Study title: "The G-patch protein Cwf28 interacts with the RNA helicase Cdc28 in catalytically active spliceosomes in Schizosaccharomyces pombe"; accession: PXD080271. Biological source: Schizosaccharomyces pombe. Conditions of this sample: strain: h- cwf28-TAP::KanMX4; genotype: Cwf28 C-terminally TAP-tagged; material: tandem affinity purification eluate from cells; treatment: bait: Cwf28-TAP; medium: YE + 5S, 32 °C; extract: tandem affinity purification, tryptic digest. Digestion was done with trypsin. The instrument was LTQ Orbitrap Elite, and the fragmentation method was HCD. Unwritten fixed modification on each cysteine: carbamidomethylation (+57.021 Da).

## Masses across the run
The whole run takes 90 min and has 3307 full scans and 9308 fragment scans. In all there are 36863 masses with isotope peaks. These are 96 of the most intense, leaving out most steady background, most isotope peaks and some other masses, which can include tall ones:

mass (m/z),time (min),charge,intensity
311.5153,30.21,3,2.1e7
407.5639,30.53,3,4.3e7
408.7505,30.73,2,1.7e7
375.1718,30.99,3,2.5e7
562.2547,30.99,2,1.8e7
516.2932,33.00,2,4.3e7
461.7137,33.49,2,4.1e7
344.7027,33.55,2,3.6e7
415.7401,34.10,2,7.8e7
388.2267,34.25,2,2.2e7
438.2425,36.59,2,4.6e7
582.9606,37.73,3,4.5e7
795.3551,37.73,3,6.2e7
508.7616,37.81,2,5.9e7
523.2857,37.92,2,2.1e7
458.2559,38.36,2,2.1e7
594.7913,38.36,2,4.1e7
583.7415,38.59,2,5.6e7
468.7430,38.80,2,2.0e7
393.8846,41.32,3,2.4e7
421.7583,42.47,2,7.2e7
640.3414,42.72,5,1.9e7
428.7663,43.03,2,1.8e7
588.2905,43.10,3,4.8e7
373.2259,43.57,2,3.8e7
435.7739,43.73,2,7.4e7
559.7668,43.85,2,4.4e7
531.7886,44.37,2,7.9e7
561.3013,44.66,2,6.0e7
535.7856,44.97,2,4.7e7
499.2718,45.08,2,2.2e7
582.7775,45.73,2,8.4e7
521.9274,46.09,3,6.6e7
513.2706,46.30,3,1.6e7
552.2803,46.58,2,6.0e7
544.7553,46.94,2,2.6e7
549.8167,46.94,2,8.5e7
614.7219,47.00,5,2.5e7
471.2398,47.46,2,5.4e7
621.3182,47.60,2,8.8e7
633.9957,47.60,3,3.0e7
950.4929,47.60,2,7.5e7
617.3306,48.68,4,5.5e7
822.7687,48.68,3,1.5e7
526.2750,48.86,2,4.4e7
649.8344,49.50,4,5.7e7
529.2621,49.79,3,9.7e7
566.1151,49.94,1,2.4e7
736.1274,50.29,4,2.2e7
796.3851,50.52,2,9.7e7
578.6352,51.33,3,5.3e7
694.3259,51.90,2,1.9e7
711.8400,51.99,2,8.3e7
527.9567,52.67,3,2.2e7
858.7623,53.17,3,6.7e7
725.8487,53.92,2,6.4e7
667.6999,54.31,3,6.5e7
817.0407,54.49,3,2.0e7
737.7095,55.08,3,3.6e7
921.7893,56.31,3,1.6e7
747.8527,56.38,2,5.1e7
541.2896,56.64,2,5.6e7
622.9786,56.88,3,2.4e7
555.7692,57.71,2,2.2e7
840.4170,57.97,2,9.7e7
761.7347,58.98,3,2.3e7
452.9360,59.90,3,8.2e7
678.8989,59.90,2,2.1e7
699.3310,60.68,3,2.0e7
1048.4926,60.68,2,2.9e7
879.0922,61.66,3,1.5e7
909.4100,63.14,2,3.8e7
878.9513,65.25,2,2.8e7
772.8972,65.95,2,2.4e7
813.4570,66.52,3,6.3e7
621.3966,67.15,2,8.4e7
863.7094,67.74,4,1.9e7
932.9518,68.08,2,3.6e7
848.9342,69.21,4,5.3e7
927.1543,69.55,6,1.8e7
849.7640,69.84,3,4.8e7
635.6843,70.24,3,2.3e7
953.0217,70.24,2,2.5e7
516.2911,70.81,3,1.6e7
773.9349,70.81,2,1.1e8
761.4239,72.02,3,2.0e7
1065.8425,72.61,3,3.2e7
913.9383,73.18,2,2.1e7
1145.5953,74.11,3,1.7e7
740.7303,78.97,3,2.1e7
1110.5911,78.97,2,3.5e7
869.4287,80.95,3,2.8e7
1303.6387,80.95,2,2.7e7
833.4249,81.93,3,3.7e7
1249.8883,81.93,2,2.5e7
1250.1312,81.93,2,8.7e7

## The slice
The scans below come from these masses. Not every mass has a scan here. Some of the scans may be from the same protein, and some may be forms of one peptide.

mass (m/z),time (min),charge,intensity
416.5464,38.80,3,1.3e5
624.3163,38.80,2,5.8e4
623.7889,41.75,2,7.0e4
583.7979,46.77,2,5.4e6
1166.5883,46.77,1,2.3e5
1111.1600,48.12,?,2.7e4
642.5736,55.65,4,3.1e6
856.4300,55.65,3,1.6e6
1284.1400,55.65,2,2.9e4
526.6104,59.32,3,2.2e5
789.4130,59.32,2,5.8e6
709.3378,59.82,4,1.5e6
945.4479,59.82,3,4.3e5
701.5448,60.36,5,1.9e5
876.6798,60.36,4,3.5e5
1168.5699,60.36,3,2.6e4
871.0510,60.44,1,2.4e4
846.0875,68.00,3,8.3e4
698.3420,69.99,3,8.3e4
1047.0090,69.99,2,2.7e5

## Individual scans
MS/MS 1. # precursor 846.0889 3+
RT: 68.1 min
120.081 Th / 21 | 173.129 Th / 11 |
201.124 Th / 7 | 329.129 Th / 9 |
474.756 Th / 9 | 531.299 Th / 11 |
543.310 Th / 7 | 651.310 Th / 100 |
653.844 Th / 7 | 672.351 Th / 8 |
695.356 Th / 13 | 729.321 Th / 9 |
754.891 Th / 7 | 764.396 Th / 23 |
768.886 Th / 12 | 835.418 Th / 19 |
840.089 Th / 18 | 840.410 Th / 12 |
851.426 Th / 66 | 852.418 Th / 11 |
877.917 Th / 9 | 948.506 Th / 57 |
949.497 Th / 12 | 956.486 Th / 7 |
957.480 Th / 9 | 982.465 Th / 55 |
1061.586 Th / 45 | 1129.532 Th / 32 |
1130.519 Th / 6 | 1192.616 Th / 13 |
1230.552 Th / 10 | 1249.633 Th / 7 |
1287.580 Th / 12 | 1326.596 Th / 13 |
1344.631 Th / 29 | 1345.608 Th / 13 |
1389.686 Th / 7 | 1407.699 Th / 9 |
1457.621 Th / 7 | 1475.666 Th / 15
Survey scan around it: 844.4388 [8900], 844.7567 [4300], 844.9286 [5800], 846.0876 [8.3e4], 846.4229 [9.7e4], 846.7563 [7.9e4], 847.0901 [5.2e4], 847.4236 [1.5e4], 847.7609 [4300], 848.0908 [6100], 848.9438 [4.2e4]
Marked peaks: 120.081: imm(F) | 173.129: a2 | 201.124: b2 | 474.756: b8(2+) | 531.299: b9(2+) | 543.310: b5 | 651.310: y5 | 653.844: b12(2+) | 672.351: b6 | 695.356: b13-H2O(2+) | 729.321: y13-H2O(2+) | 764.396: y6 | 768.886: b14-H2O(2+) | 835.418: b7 | 840.089: precursor-H2O(3+) | 840.410: precursor-NH3(3+) | 851.426: y7 | 877.917: b16-H2O(2+) | 948.506: b8 | 982.465: y8 | 1061.586: b9 | 1129.532: y9 | 1192.616: b10 | 1249.633: b11 | 1287.580: y11 | 1326.596: y12-H2O | 1344.631: y12 | 1389.686: b13-H2O | 1407.699: b13 | 1475.666: y13
Top hit: TVDKVEYIIMGGTFMSLPESYR, 0.99
Protein: Elongator complex protein 3 (elp3, O14023)

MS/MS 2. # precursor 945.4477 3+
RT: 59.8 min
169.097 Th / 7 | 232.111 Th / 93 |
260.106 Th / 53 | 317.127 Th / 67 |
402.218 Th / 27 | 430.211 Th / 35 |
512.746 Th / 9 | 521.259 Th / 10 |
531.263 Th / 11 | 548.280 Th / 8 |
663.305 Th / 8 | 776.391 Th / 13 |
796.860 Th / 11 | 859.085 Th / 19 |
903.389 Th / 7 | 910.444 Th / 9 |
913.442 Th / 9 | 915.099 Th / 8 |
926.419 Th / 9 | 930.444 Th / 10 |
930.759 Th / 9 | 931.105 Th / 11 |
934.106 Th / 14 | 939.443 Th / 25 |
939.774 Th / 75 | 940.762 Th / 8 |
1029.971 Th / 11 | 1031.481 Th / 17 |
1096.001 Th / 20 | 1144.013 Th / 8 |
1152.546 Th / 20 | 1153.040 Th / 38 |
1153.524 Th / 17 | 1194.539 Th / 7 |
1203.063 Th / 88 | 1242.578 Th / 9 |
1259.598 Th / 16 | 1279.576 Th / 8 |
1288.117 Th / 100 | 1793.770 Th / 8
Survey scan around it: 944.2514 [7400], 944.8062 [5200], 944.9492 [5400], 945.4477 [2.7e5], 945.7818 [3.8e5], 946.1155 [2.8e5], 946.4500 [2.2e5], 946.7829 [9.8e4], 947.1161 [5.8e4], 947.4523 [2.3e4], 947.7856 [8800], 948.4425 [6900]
Marked peaks: 232.111: a2 | 260.106: b2 | 317.127: b3 | 402.218: y3-NH3 | 430.211: b4 | 512.746: y8-NH3(2+) | 521.259: y8(2+) | 531.263: b5 | 548.280: y4 | 663.305: y5 | 776.391: y6 | 796.860: y12(2+) | 859.085: y21(3+) | 913.442: y7 | 939.443: precursor-H2O(3+) | 939.774: precursor-NH3(3+) | 1029.971: b17(2+) | 1031.481: y16(2+) | 1096.001: y17(2+) | 1144.013: b19(2+) | 1152.546: y18(2+) | 1153.040: y18(2+) isotope | 1194.539: y19-NH3(2+) | 1203.063: y19(2+) | 1259.598: y20(2+) | 1288.117: y21(2+)
Top hit: CVGITIETRPDYCLDQHLDEMLR, 0.99
Protein: Elongator complex protein 3 (elp3, O14023)

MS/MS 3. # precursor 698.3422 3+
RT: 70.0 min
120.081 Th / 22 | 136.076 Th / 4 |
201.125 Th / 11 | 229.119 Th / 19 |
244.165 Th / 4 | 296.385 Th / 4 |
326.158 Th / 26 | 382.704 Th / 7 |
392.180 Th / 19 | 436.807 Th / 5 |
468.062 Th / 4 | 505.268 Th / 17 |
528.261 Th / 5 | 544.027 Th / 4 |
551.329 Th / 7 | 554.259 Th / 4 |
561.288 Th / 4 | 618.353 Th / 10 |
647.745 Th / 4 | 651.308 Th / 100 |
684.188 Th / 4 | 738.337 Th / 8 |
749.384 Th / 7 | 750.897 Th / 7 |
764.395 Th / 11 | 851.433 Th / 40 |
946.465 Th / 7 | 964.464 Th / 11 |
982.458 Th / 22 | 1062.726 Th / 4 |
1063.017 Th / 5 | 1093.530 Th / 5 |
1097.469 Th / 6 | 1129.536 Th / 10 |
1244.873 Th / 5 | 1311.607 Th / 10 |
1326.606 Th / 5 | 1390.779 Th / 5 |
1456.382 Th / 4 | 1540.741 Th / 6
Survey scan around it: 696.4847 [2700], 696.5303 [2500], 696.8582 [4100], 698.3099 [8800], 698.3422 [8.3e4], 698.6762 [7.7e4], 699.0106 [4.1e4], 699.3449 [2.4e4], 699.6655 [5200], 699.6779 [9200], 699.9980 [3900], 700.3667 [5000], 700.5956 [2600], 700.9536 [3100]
Relative to scan 1, this peptide measures about 443.24 Da lighter. The peaks in common include that scan's y5, y6, y7, y8 and y9. Shifted by that mass: scan 1's b7 to 392.180 (b3 here), b8 to 505.268 (b4 here), b9 to 618.353 (b5 here), b10 to 749.384 (b6 here), b13 to 964.464 (b9 here).
Marked peaks: 120.081: imm(F) | 136.076: imm(Y) | 201.125: a2 | 229.119: b2 | 326.158: y5(2+) | 382.704: y6(2+) | 392.180: b3 | 505.268: b4 | 554.259: y4 | 618.353: b5 | 651.308: y5 | 738.337: y13(2+) | 749.384: b6 | 764.395: y6 | 851.433: y7 | 946.465: b9-H2O | 964.464: b9 | 982.458: y8 | 1093.530: b10-H2O | 1129.536: y9 | 1311.607: b12-H2O | 1326.606: y12-H2O
Top hit: VEYIIMGGTFMSLPESYR, 0.99
Protein: Elongator complex protein 3 (elp3, O14023)

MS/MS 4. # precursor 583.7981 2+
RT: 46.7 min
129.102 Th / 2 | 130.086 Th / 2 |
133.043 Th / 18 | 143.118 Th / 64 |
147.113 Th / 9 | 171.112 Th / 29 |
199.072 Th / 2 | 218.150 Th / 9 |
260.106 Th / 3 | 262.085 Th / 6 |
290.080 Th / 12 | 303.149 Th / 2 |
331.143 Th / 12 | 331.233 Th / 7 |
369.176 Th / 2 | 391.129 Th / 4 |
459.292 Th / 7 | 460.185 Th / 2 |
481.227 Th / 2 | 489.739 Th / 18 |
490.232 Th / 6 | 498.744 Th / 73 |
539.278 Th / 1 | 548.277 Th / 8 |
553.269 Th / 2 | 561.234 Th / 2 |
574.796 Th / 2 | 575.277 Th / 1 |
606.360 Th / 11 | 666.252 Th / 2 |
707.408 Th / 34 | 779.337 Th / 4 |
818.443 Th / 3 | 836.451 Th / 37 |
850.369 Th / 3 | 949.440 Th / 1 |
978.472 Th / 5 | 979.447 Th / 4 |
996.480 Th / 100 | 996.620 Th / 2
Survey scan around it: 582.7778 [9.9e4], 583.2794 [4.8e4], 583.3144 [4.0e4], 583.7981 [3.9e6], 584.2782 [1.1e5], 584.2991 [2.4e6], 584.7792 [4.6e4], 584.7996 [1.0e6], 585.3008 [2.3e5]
Marked peaks: 129.102: y1-H2O | 130.086: y1-NH3 | 133.043: imm(C(cam)) | 143.118: a2 | 147.113: y1 | 171.112: b2 | 218.150: y2 | 260.106: internal VC | 262.085: internal CE-CO | 290.080: internal CE | 303.149: a3 | 331.143: b3 | 331.233: y3 | 391.129: internal CET | 459.292: y4 | 460.185: b4 | 489.739: y8-H2O(2+) | 490.232: y8-NH3(2+) | 498.744: y8(2+) | 539.278: y9-H2O(2+) | 548.277: y9(2+) | 561.234: b5 | 574.796: precursor-H2O(2+) | 575.277: precursor-NH3(2+) | 606.360: y5 | 707.408: y6 | 818.443: y7-H2O | 836.451: y7 | 949.440: b8 | 978.472: y8-H2O | 979.447: y8-NH3 | 996.480: y8
Top hit: AVCETFQLAK, 0.99
Protein: Elongator complex protein 3 (elp3, O14023)

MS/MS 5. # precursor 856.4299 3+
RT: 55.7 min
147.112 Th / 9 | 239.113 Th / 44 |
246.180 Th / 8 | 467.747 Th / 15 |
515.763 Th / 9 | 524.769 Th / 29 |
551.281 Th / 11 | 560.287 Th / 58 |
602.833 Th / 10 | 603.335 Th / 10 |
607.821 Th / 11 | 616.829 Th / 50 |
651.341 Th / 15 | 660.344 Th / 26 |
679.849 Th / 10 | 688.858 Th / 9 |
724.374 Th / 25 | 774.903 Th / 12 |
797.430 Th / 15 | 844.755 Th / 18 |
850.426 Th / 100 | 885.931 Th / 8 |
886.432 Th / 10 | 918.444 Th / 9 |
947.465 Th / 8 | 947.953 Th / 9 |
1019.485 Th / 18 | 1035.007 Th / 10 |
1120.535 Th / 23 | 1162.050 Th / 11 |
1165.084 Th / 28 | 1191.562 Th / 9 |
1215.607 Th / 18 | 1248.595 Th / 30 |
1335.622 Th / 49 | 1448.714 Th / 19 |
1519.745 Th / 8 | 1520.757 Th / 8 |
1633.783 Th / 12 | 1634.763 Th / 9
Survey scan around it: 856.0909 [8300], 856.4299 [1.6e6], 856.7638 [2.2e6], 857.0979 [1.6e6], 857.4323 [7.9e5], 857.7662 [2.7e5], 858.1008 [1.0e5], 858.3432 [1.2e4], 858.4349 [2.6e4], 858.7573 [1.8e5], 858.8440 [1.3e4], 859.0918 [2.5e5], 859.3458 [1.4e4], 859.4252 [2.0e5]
Marked peaks: 147.112: y1 | 239.113: b2 | 246.180: y2 | 467.747: b8(2+) | 515.763: b9-H2O(2+) | 524.769: b9(2+) | 551.281: b10-H2O(2+) | 560.287: b10(2+) | 607.821: b11-H2O(2+) | 616.829: b11(2+) | 651.341: b12-H2O(2+) | 660.344: b12(2+) | 679.849: b13-H2O(2+) | 688.858: b13(2+) | 724.374: b14(2+) | 774.903: b15(2+) | 797.430: b7 | 850.426: precursor-H2O(3+) | 885.931: y17(2+) | 886.432: y17(2+) isotope | 918.444: y8 | 1019.485: y9 | 1035.007: y20(2+) | 1120.535: y10 | 1165.084: y22(2+) | 1191.562: y11 | 1215.607: y23(2+) | 1248.595: y12 | 1335.622: y13 | 1448.714: y14 | 1519.745: y15 | 1520.757: y15 isotope | 1633.783: y16
Top hit: HTFIANLHNALSGATTEDLDEAVK, 0.99
Protein: Elongator complex protein 3 (elp3, O14023)

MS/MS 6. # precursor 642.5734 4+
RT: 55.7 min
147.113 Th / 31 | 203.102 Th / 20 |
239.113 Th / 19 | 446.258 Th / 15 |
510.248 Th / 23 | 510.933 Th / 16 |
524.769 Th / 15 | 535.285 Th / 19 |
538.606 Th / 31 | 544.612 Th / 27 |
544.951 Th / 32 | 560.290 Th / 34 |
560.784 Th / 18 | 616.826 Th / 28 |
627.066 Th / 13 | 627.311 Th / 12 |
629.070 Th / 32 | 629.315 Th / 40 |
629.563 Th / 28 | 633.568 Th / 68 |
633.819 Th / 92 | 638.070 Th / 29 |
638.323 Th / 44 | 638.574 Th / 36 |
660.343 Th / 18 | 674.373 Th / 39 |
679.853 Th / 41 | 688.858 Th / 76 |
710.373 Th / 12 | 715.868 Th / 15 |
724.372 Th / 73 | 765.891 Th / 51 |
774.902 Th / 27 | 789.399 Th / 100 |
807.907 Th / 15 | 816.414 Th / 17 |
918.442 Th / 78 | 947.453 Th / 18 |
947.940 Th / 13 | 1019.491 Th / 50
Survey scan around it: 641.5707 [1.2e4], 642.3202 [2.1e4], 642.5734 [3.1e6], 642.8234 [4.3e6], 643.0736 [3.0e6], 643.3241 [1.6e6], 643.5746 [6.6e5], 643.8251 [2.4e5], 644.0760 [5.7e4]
The same neutral mass as scan 5, at another charge and at about the same time. Shared peaks include that scan's b11(2+), b12(2+), b13(2+), b14(2+), b15(2+), y1, y8 and y9.
Marked peaks: 147.113: y1 | 203.102: internal TT | 239.113: b2 | 446.258: y4 | 510.248: y9(2+) | 524.769: b9(2+) | 560.290: b10(2+) | 616.826: b11(2+) | 638.070: precursor-H2O(4+) | 638.323: precursor-NH3(4+) | 638.574: precursor-NH3(4+) isotope | 660.343: b12(2+) | 674.373: y6 | 679.853: b13-H2O(2+) | 688.858: b13(2+) | 715.868: b14-NH3(2+) | 724.372: b14(2+) | 765.891: b15-H2O(2+) | 774.902: b15(2+) | 789.399: y7 | 816.414: b16-H2O(2+) | 918.442: y8 | 947.453: b18(2+) | 1019.491: y9
Top hit: HTFIANLHNALSGATTEDLDEAVK, 0.99
Protein: Elongator complex protein 3 (elp3, O14023)

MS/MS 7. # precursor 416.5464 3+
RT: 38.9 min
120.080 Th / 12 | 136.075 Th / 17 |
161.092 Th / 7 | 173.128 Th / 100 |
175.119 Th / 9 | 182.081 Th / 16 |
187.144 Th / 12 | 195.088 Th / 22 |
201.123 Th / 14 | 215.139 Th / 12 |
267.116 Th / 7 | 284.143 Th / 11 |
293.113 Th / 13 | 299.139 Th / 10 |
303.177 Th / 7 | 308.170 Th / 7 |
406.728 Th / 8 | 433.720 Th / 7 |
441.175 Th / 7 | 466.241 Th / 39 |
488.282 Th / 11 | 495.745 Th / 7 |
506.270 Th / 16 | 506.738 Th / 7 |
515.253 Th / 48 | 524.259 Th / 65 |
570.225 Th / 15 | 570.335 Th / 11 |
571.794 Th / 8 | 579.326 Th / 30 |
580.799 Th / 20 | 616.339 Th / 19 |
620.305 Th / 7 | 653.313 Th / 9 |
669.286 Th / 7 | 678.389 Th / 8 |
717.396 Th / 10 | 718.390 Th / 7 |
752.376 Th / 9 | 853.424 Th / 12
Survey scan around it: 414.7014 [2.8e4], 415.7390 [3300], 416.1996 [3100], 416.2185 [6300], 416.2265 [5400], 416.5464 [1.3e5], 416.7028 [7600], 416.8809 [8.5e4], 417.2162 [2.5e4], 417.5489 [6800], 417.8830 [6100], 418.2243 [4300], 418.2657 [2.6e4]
Marked peaks: 136.075: imm(Y) | 173.128: a2 | 182.081: y1 | 195.088: internal GH | 201.123: b2 | 293.113: y2-H2O | 308.170: internal LGH | 495.745: y8(2+) | 515.253: y9-H2O(2+) | 524.259: y9(2+) | 571.794: y10-H2O(2+) | 580.799: y10(2+) | 653.313: y5 | 752.376: y6 | 853.424: y7
Top hit: SLGHTVDKVEY, 0.99
Protein: Elongator complex protein 3 (elp3, O14023)

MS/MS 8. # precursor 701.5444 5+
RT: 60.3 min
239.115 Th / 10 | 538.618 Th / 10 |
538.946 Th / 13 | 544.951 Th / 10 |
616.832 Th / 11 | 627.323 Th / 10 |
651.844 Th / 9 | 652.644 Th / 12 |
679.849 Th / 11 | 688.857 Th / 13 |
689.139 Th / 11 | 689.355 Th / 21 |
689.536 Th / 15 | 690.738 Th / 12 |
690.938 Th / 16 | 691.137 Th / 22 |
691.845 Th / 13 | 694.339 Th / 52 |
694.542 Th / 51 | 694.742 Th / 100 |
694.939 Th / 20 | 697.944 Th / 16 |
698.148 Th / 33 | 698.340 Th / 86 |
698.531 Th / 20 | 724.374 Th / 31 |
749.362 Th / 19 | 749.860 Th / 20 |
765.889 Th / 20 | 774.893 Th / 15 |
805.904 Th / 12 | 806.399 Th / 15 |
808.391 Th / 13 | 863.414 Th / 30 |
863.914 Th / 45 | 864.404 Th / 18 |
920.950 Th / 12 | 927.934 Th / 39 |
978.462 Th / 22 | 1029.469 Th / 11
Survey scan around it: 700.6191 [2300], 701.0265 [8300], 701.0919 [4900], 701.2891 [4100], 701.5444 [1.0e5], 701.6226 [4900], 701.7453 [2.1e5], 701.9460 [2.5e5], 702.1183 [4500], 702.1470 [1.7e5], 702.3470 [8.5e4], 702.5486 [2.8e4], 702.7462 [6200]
Against scan 5, this peptide measures about 936.42 Da heavier. Recurring here: scan 5's b2, b11(2+), b13(2+), b14(2+) and b15(2+).
Marked peaks: 239.115: b2 | 616.832: b11(2+) | 627.323: y11(2+) | 651.844: b12-NH3(2+) | 652.644: y17(3+) | 679.849: b13-H2O(2+) | 688.857: b13(2+) | 689.355: b13(2+) isotope | 691.845: y12(2+) | 697.944: precursor-H2O(5+) | 698.148: precursor-NH3(5+) | 724.374: b14(2+) | 749.362: y13(2+) | 749.860: y13(2+) isotope | 765.889: b15-H2O(2+) | 774.893: b15(2+) | 805.904: y14(2+) | 806.399: y14(2+) isotope | 863.414: y15(2+) | 863.914: y15(2+) isotope | 927.934: y16(2+) | 978.462: y17(2+)
Top hit: HTFIANLHNALSGATTEDLDEAVKFSEQSETK, 0.90
Protein: Elongator complex protein 3 (elp3, O14023)

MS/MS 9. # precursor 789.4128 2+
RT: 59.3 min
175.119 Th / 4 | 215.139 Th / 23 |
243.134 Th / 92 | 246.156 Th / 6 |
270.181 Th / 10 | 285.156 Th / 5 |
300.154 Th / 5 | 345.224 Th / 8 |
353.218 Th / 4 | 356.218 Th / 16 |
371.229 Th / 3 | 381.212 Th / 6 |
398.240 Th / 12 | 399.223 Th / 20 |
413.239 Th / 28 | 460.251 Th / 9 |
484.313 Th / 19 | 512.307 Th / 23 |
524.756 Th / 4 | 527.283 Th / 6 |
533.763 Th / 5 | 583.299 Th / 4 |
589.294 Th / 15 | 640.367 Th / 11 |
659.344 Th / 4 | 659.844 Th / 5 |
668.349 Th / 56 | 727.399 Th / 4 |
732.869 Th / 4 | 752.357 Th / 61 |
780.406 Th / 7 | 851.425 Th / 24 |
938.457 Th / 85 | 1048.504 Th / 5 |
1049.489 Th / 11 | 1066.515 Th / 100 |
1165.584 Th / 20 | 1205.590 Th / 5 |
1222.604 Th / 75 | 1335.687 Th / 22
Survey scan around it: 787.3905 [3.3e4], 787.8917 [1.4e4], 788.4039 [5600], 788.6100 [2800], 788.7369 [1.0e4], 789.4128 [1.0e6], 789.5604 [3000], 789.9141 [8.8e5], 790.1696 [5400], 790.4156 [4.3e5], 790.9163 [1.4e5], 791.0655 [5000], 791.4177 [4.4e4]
Marked peaks: 175.119: y1 | 215.139: a2 | 243.134: b2 | 246.156: y2 | 270.181: internal IGV | 285.156: internal GVQ | 300.154: internal EIG | 345.224: y3 | 356.218: b3 | 398.240: internal IGVQ | 399.223: internal EIGV | 413.239: b4 | 460.251: y4 | 484.313: a5 | 512.307: b5 | 524.756: y9-H2O(2+) | 533.763: y9(2+) | 583.299: y10(2+) | 589.294: y5 | 640.367: b6 | 659.344: y12-H2O(2+) | 659.844: y12-H2O(2+) isotope | 668.349: y12(2+) | 727.399: b7 | 732.869: y13(2+) | 752.357: y6 | 780.406: precursor-H2O(2+) | 851.425: y7 | 938.457: y8 | 1048.504: y9-H2O | 1049.489: y9-NH3 | 1066.515: y9 | 1165.584: y10 | 1205.590: y11-NH3 | 1222.604: y11 | 1335.687: y12
Top hit: LEIGVQSVYEDVAR, 0.99
Protein: Elongator complex protein 3 (elp3, O14023)

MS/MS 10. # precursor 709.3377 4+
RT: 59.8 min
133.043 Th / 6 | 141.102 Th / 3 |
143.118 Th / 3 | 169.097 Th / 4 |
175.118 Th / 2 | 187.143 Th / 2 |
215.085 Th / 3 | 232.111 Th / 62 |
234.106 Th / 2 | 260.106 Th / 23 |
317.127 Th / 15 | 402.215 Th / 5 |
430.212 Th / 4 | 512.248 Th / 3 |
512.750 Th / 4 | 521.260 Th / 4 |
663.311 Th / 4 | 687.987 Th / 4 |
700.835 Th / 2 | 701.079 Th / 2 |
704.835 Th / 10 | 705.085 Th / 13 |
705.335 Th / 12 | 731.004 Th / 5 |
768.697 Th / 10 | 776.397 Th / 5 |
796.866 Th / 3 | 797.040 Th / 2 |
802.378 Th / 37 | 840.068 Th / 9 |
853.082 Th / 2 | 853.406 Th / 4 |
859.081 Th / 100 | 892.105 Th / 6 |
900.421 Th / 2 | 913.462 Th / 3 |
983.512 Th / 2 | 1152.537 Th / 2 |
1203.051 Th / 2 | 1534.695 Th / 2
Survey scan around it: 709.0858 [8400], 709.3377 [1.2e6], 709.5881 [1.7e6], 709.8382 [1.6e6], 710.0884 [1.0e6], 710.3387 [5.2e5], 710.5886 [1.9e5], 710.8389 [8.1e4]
Same neutral mass as scan 2, at another charge and at about the same time. The peaks in common include that scan's y5, y6, y7, y8(2+), y12(2+), y18(2+), y19(2+) and y21(3+).
Marked peaks: 133.043: a1 | 175.118: y1 | 232.111: a2 | 260.106: b2 | 317.127: b3 | 402.215: y3-NH3 | 430.212: b4 | 512.248: y8-H2O(2+) | 512.750: y8-NH3(2+) | 521.260: y8(2+) | 663.311: y5 | 687.987: y16(3+) | 704.835: precursor-H2O(4+) | 705.085: precursor-NH3(4+) | 705.335: precursor-NH3(4+) isotope | 731.004: y17(3+) | 768.697: y18(3+) | 776.397: y6 | 796.866: y12(2+) | 802.378: y19(3+) | 840.068: y20(3+) | 859.081: y21(3+) | 892.105: y22(3+) | 913.462: y7 | 1152.537: y18(2+) | 1203.051: y19(2+)
Top hit: CVGITIETRPDYCLDQHLDEMLR, 0.99
Protein: Elongator complex protein 3 (elp3, O14023)

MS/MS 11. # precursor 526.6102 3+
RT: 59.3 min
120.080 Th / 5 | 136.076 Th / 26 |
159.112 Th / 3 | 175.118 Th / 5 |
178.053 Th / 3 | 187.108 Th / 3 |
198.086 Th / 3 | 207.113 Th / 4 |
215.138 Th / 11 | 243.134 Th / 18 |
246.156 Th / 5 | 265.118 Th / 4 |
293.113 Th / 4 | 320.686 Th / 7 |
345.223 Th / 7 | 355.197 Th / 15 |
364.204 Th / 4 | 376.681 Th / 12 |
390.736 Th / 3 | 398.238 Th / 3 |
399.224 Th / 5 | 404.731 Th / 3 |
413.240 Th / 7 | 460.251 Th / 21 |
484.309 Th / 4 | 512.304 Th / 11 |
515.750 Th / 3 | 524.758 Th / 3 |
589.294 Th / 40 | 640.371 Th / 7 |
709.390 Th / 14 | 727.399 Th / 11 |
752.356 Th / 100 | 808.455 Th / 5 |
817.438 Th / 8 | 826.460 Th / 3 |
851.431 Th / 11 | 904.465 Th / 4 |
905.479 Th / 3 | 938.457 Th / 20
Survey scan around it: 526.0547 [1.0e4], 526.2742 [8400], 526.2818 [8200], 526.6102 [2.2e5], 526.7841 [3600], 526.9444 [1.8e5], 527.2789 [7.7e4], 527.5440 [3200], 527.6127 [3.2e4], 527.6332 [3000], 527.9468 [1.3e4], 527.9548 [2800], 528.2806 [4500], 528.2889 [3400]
Same neutral mass as scan 9, in a different charge state and at about the same time. Shared peaks include that scan's y1, y2, y3, y4, y5, y6, y7 and y8.
Marked peaks: 136.076: imm(Y) | 159.112: internal SV-CO | 175.118: y1 | 187.108: internal SV | 215.138: a2 | 243.134: b2 | 246.156: y2 | 265.118: internal YE-CO | 293.113: internal YE | 345.223: y3 | 376.681: y6(2+) | 398.238: internal IGVQ | 399.224: internal EIGV | 413.240: b4 | 460.251: y4 | 484.309: a5 | 512.304: b5 | 524.758: y9-H2O(2+) | 589.294: y5 | 640.371: b6 | 709.390: b7-H2O | 727.399: b7 | 752.356: y6 | 808.455: b8-H2O | 826.460: b8 | 851.431: y7 | 938.457: y8
Top hit: LEIGVQSVYEDVAR, 0.99
Protein: Elongator complex protein 3 (elp3, O14023)

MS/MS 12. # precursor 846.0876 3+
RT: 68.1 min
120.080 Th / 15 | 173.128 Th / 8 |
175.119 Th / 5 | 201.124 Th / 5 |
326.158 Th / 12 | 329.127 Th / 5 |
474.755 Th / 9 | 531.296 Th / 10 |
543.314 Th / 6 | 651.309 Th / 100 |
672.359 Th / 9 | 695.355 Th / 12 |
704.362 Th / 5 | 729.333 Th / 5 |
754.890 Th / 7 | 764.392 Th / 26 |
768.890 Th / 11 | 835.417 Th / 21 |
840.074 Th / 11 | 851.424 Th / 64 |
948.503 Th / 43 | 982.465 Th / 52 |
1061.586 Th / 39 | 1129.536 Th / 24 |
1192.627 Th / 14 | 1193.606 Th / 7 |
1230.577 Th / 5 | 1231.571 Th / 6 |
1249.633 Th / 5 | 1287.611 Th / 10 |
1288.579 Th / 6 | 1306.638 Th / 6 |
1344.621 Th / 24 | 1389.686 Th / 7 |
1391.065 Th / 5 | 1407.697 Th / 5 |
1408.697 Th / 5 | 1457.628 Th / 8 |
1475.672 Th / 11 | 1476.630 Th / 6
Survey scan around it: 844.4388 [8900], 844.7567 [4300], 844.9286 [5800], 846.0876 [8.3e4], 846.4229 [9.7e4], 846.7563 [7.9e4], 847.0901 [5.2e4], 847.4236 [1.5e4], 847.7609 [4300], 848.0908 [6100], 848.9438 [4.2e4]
Same precursor as scan 1 and at about the same time. The peaks in common include scan 1's b10, y5, y6, y7, y8, y9, y12 and y13.
Marked peaks: 120.080: imm(F) | 173.128: a2 | 175.119: y1 | 201.124: b2 | 326.158: y5(2+) | 474.755: b8(2+) | 531.296: b9(2+) | 543.314: b5 | 651.309: y5 | 672.359: b6 | 695.355: b13-H2O(2+) | 704.362: b13(2+) | 729.333: y13-H2O(2+) | 764.392: y6 | 768.890: b14-H2O(2+) | 835.417: b7 | 840.074: precursor-H2O(3+) | 851.424: y7 | 948.503: b8 | 982.465: y8 | 1061.586: b9 | 1129.536: y9 | 1192.627: b10 | 1230.577: y10 | 1231.571: y10 isotope | 1287.611: y11 | 1344.621: y12 | 1475.672: y13
Top hit: TVDKVEYIIMGGTFMSLPESYR, 0.99
Protein: Elongator complex protein 3 (elp3, O14023)

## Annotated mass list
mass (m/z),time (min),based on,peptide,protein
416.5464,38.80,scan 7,SLGHTVDKVEY,elp3
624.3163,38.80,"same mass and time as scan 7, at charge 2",SLGHTVDKVEY,elp3
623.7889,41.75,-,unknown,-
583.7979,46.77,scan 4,AVCETFQLAK,elp3
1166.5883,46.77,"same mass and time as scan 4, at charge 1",AVCETFQLAK,elp3
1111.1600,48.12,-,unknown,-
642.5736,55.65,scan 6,HTFIANLHNALSGATTEDLDEAVK,elp3
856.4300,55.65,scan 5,HTFIANLHNALSGATTEDLDEAVK,elp3
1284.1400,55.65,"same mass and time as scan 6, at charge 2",HTFIANLHNALSGATTEDLDEAVK,elp3
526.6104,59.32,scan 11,LEIGVQSVYEDVAR,elp3
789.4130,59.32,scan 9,LEIGVQSVYEDVAR,elp3
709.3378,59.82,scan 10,CVGITIETRPDYCLDQHLDEMLR,elp3
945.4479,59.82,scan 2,CVGITIETRPDYCLDQHLDEMLR,elp3
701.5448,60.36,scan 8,HTFIANLHNALSGATTEDLDEAVKFSEQSETK,elp3
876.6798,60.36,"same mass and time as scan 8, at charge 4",HTFIANLHNALSGATTEDLDEAVKFSEQSETK,elp3
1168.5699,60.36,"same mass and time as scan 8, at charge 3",HTFIANLHNALSGATTEDLDEAVKFSEQSETK,elp3
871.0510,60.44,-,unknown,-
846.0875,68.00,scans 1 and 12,TVDKVEYIIMGGTFMSLPESYR,elp3
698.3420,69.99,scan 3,VEYIIMGGTFMSLPESYR,elp3
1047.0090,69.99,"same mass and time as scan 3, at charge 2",VEYIIMGGTFMSLPESYR,elp3

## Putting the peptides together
- Scans 1, 2, 3, 4, 5, 6, 7, 8, 9, 10, 11 and 12: 8 peptides of Elongator complex protein 3 (elp3, O14023). These scans cover residues 154-234, 240-253 and 263-272 of its 544 residues.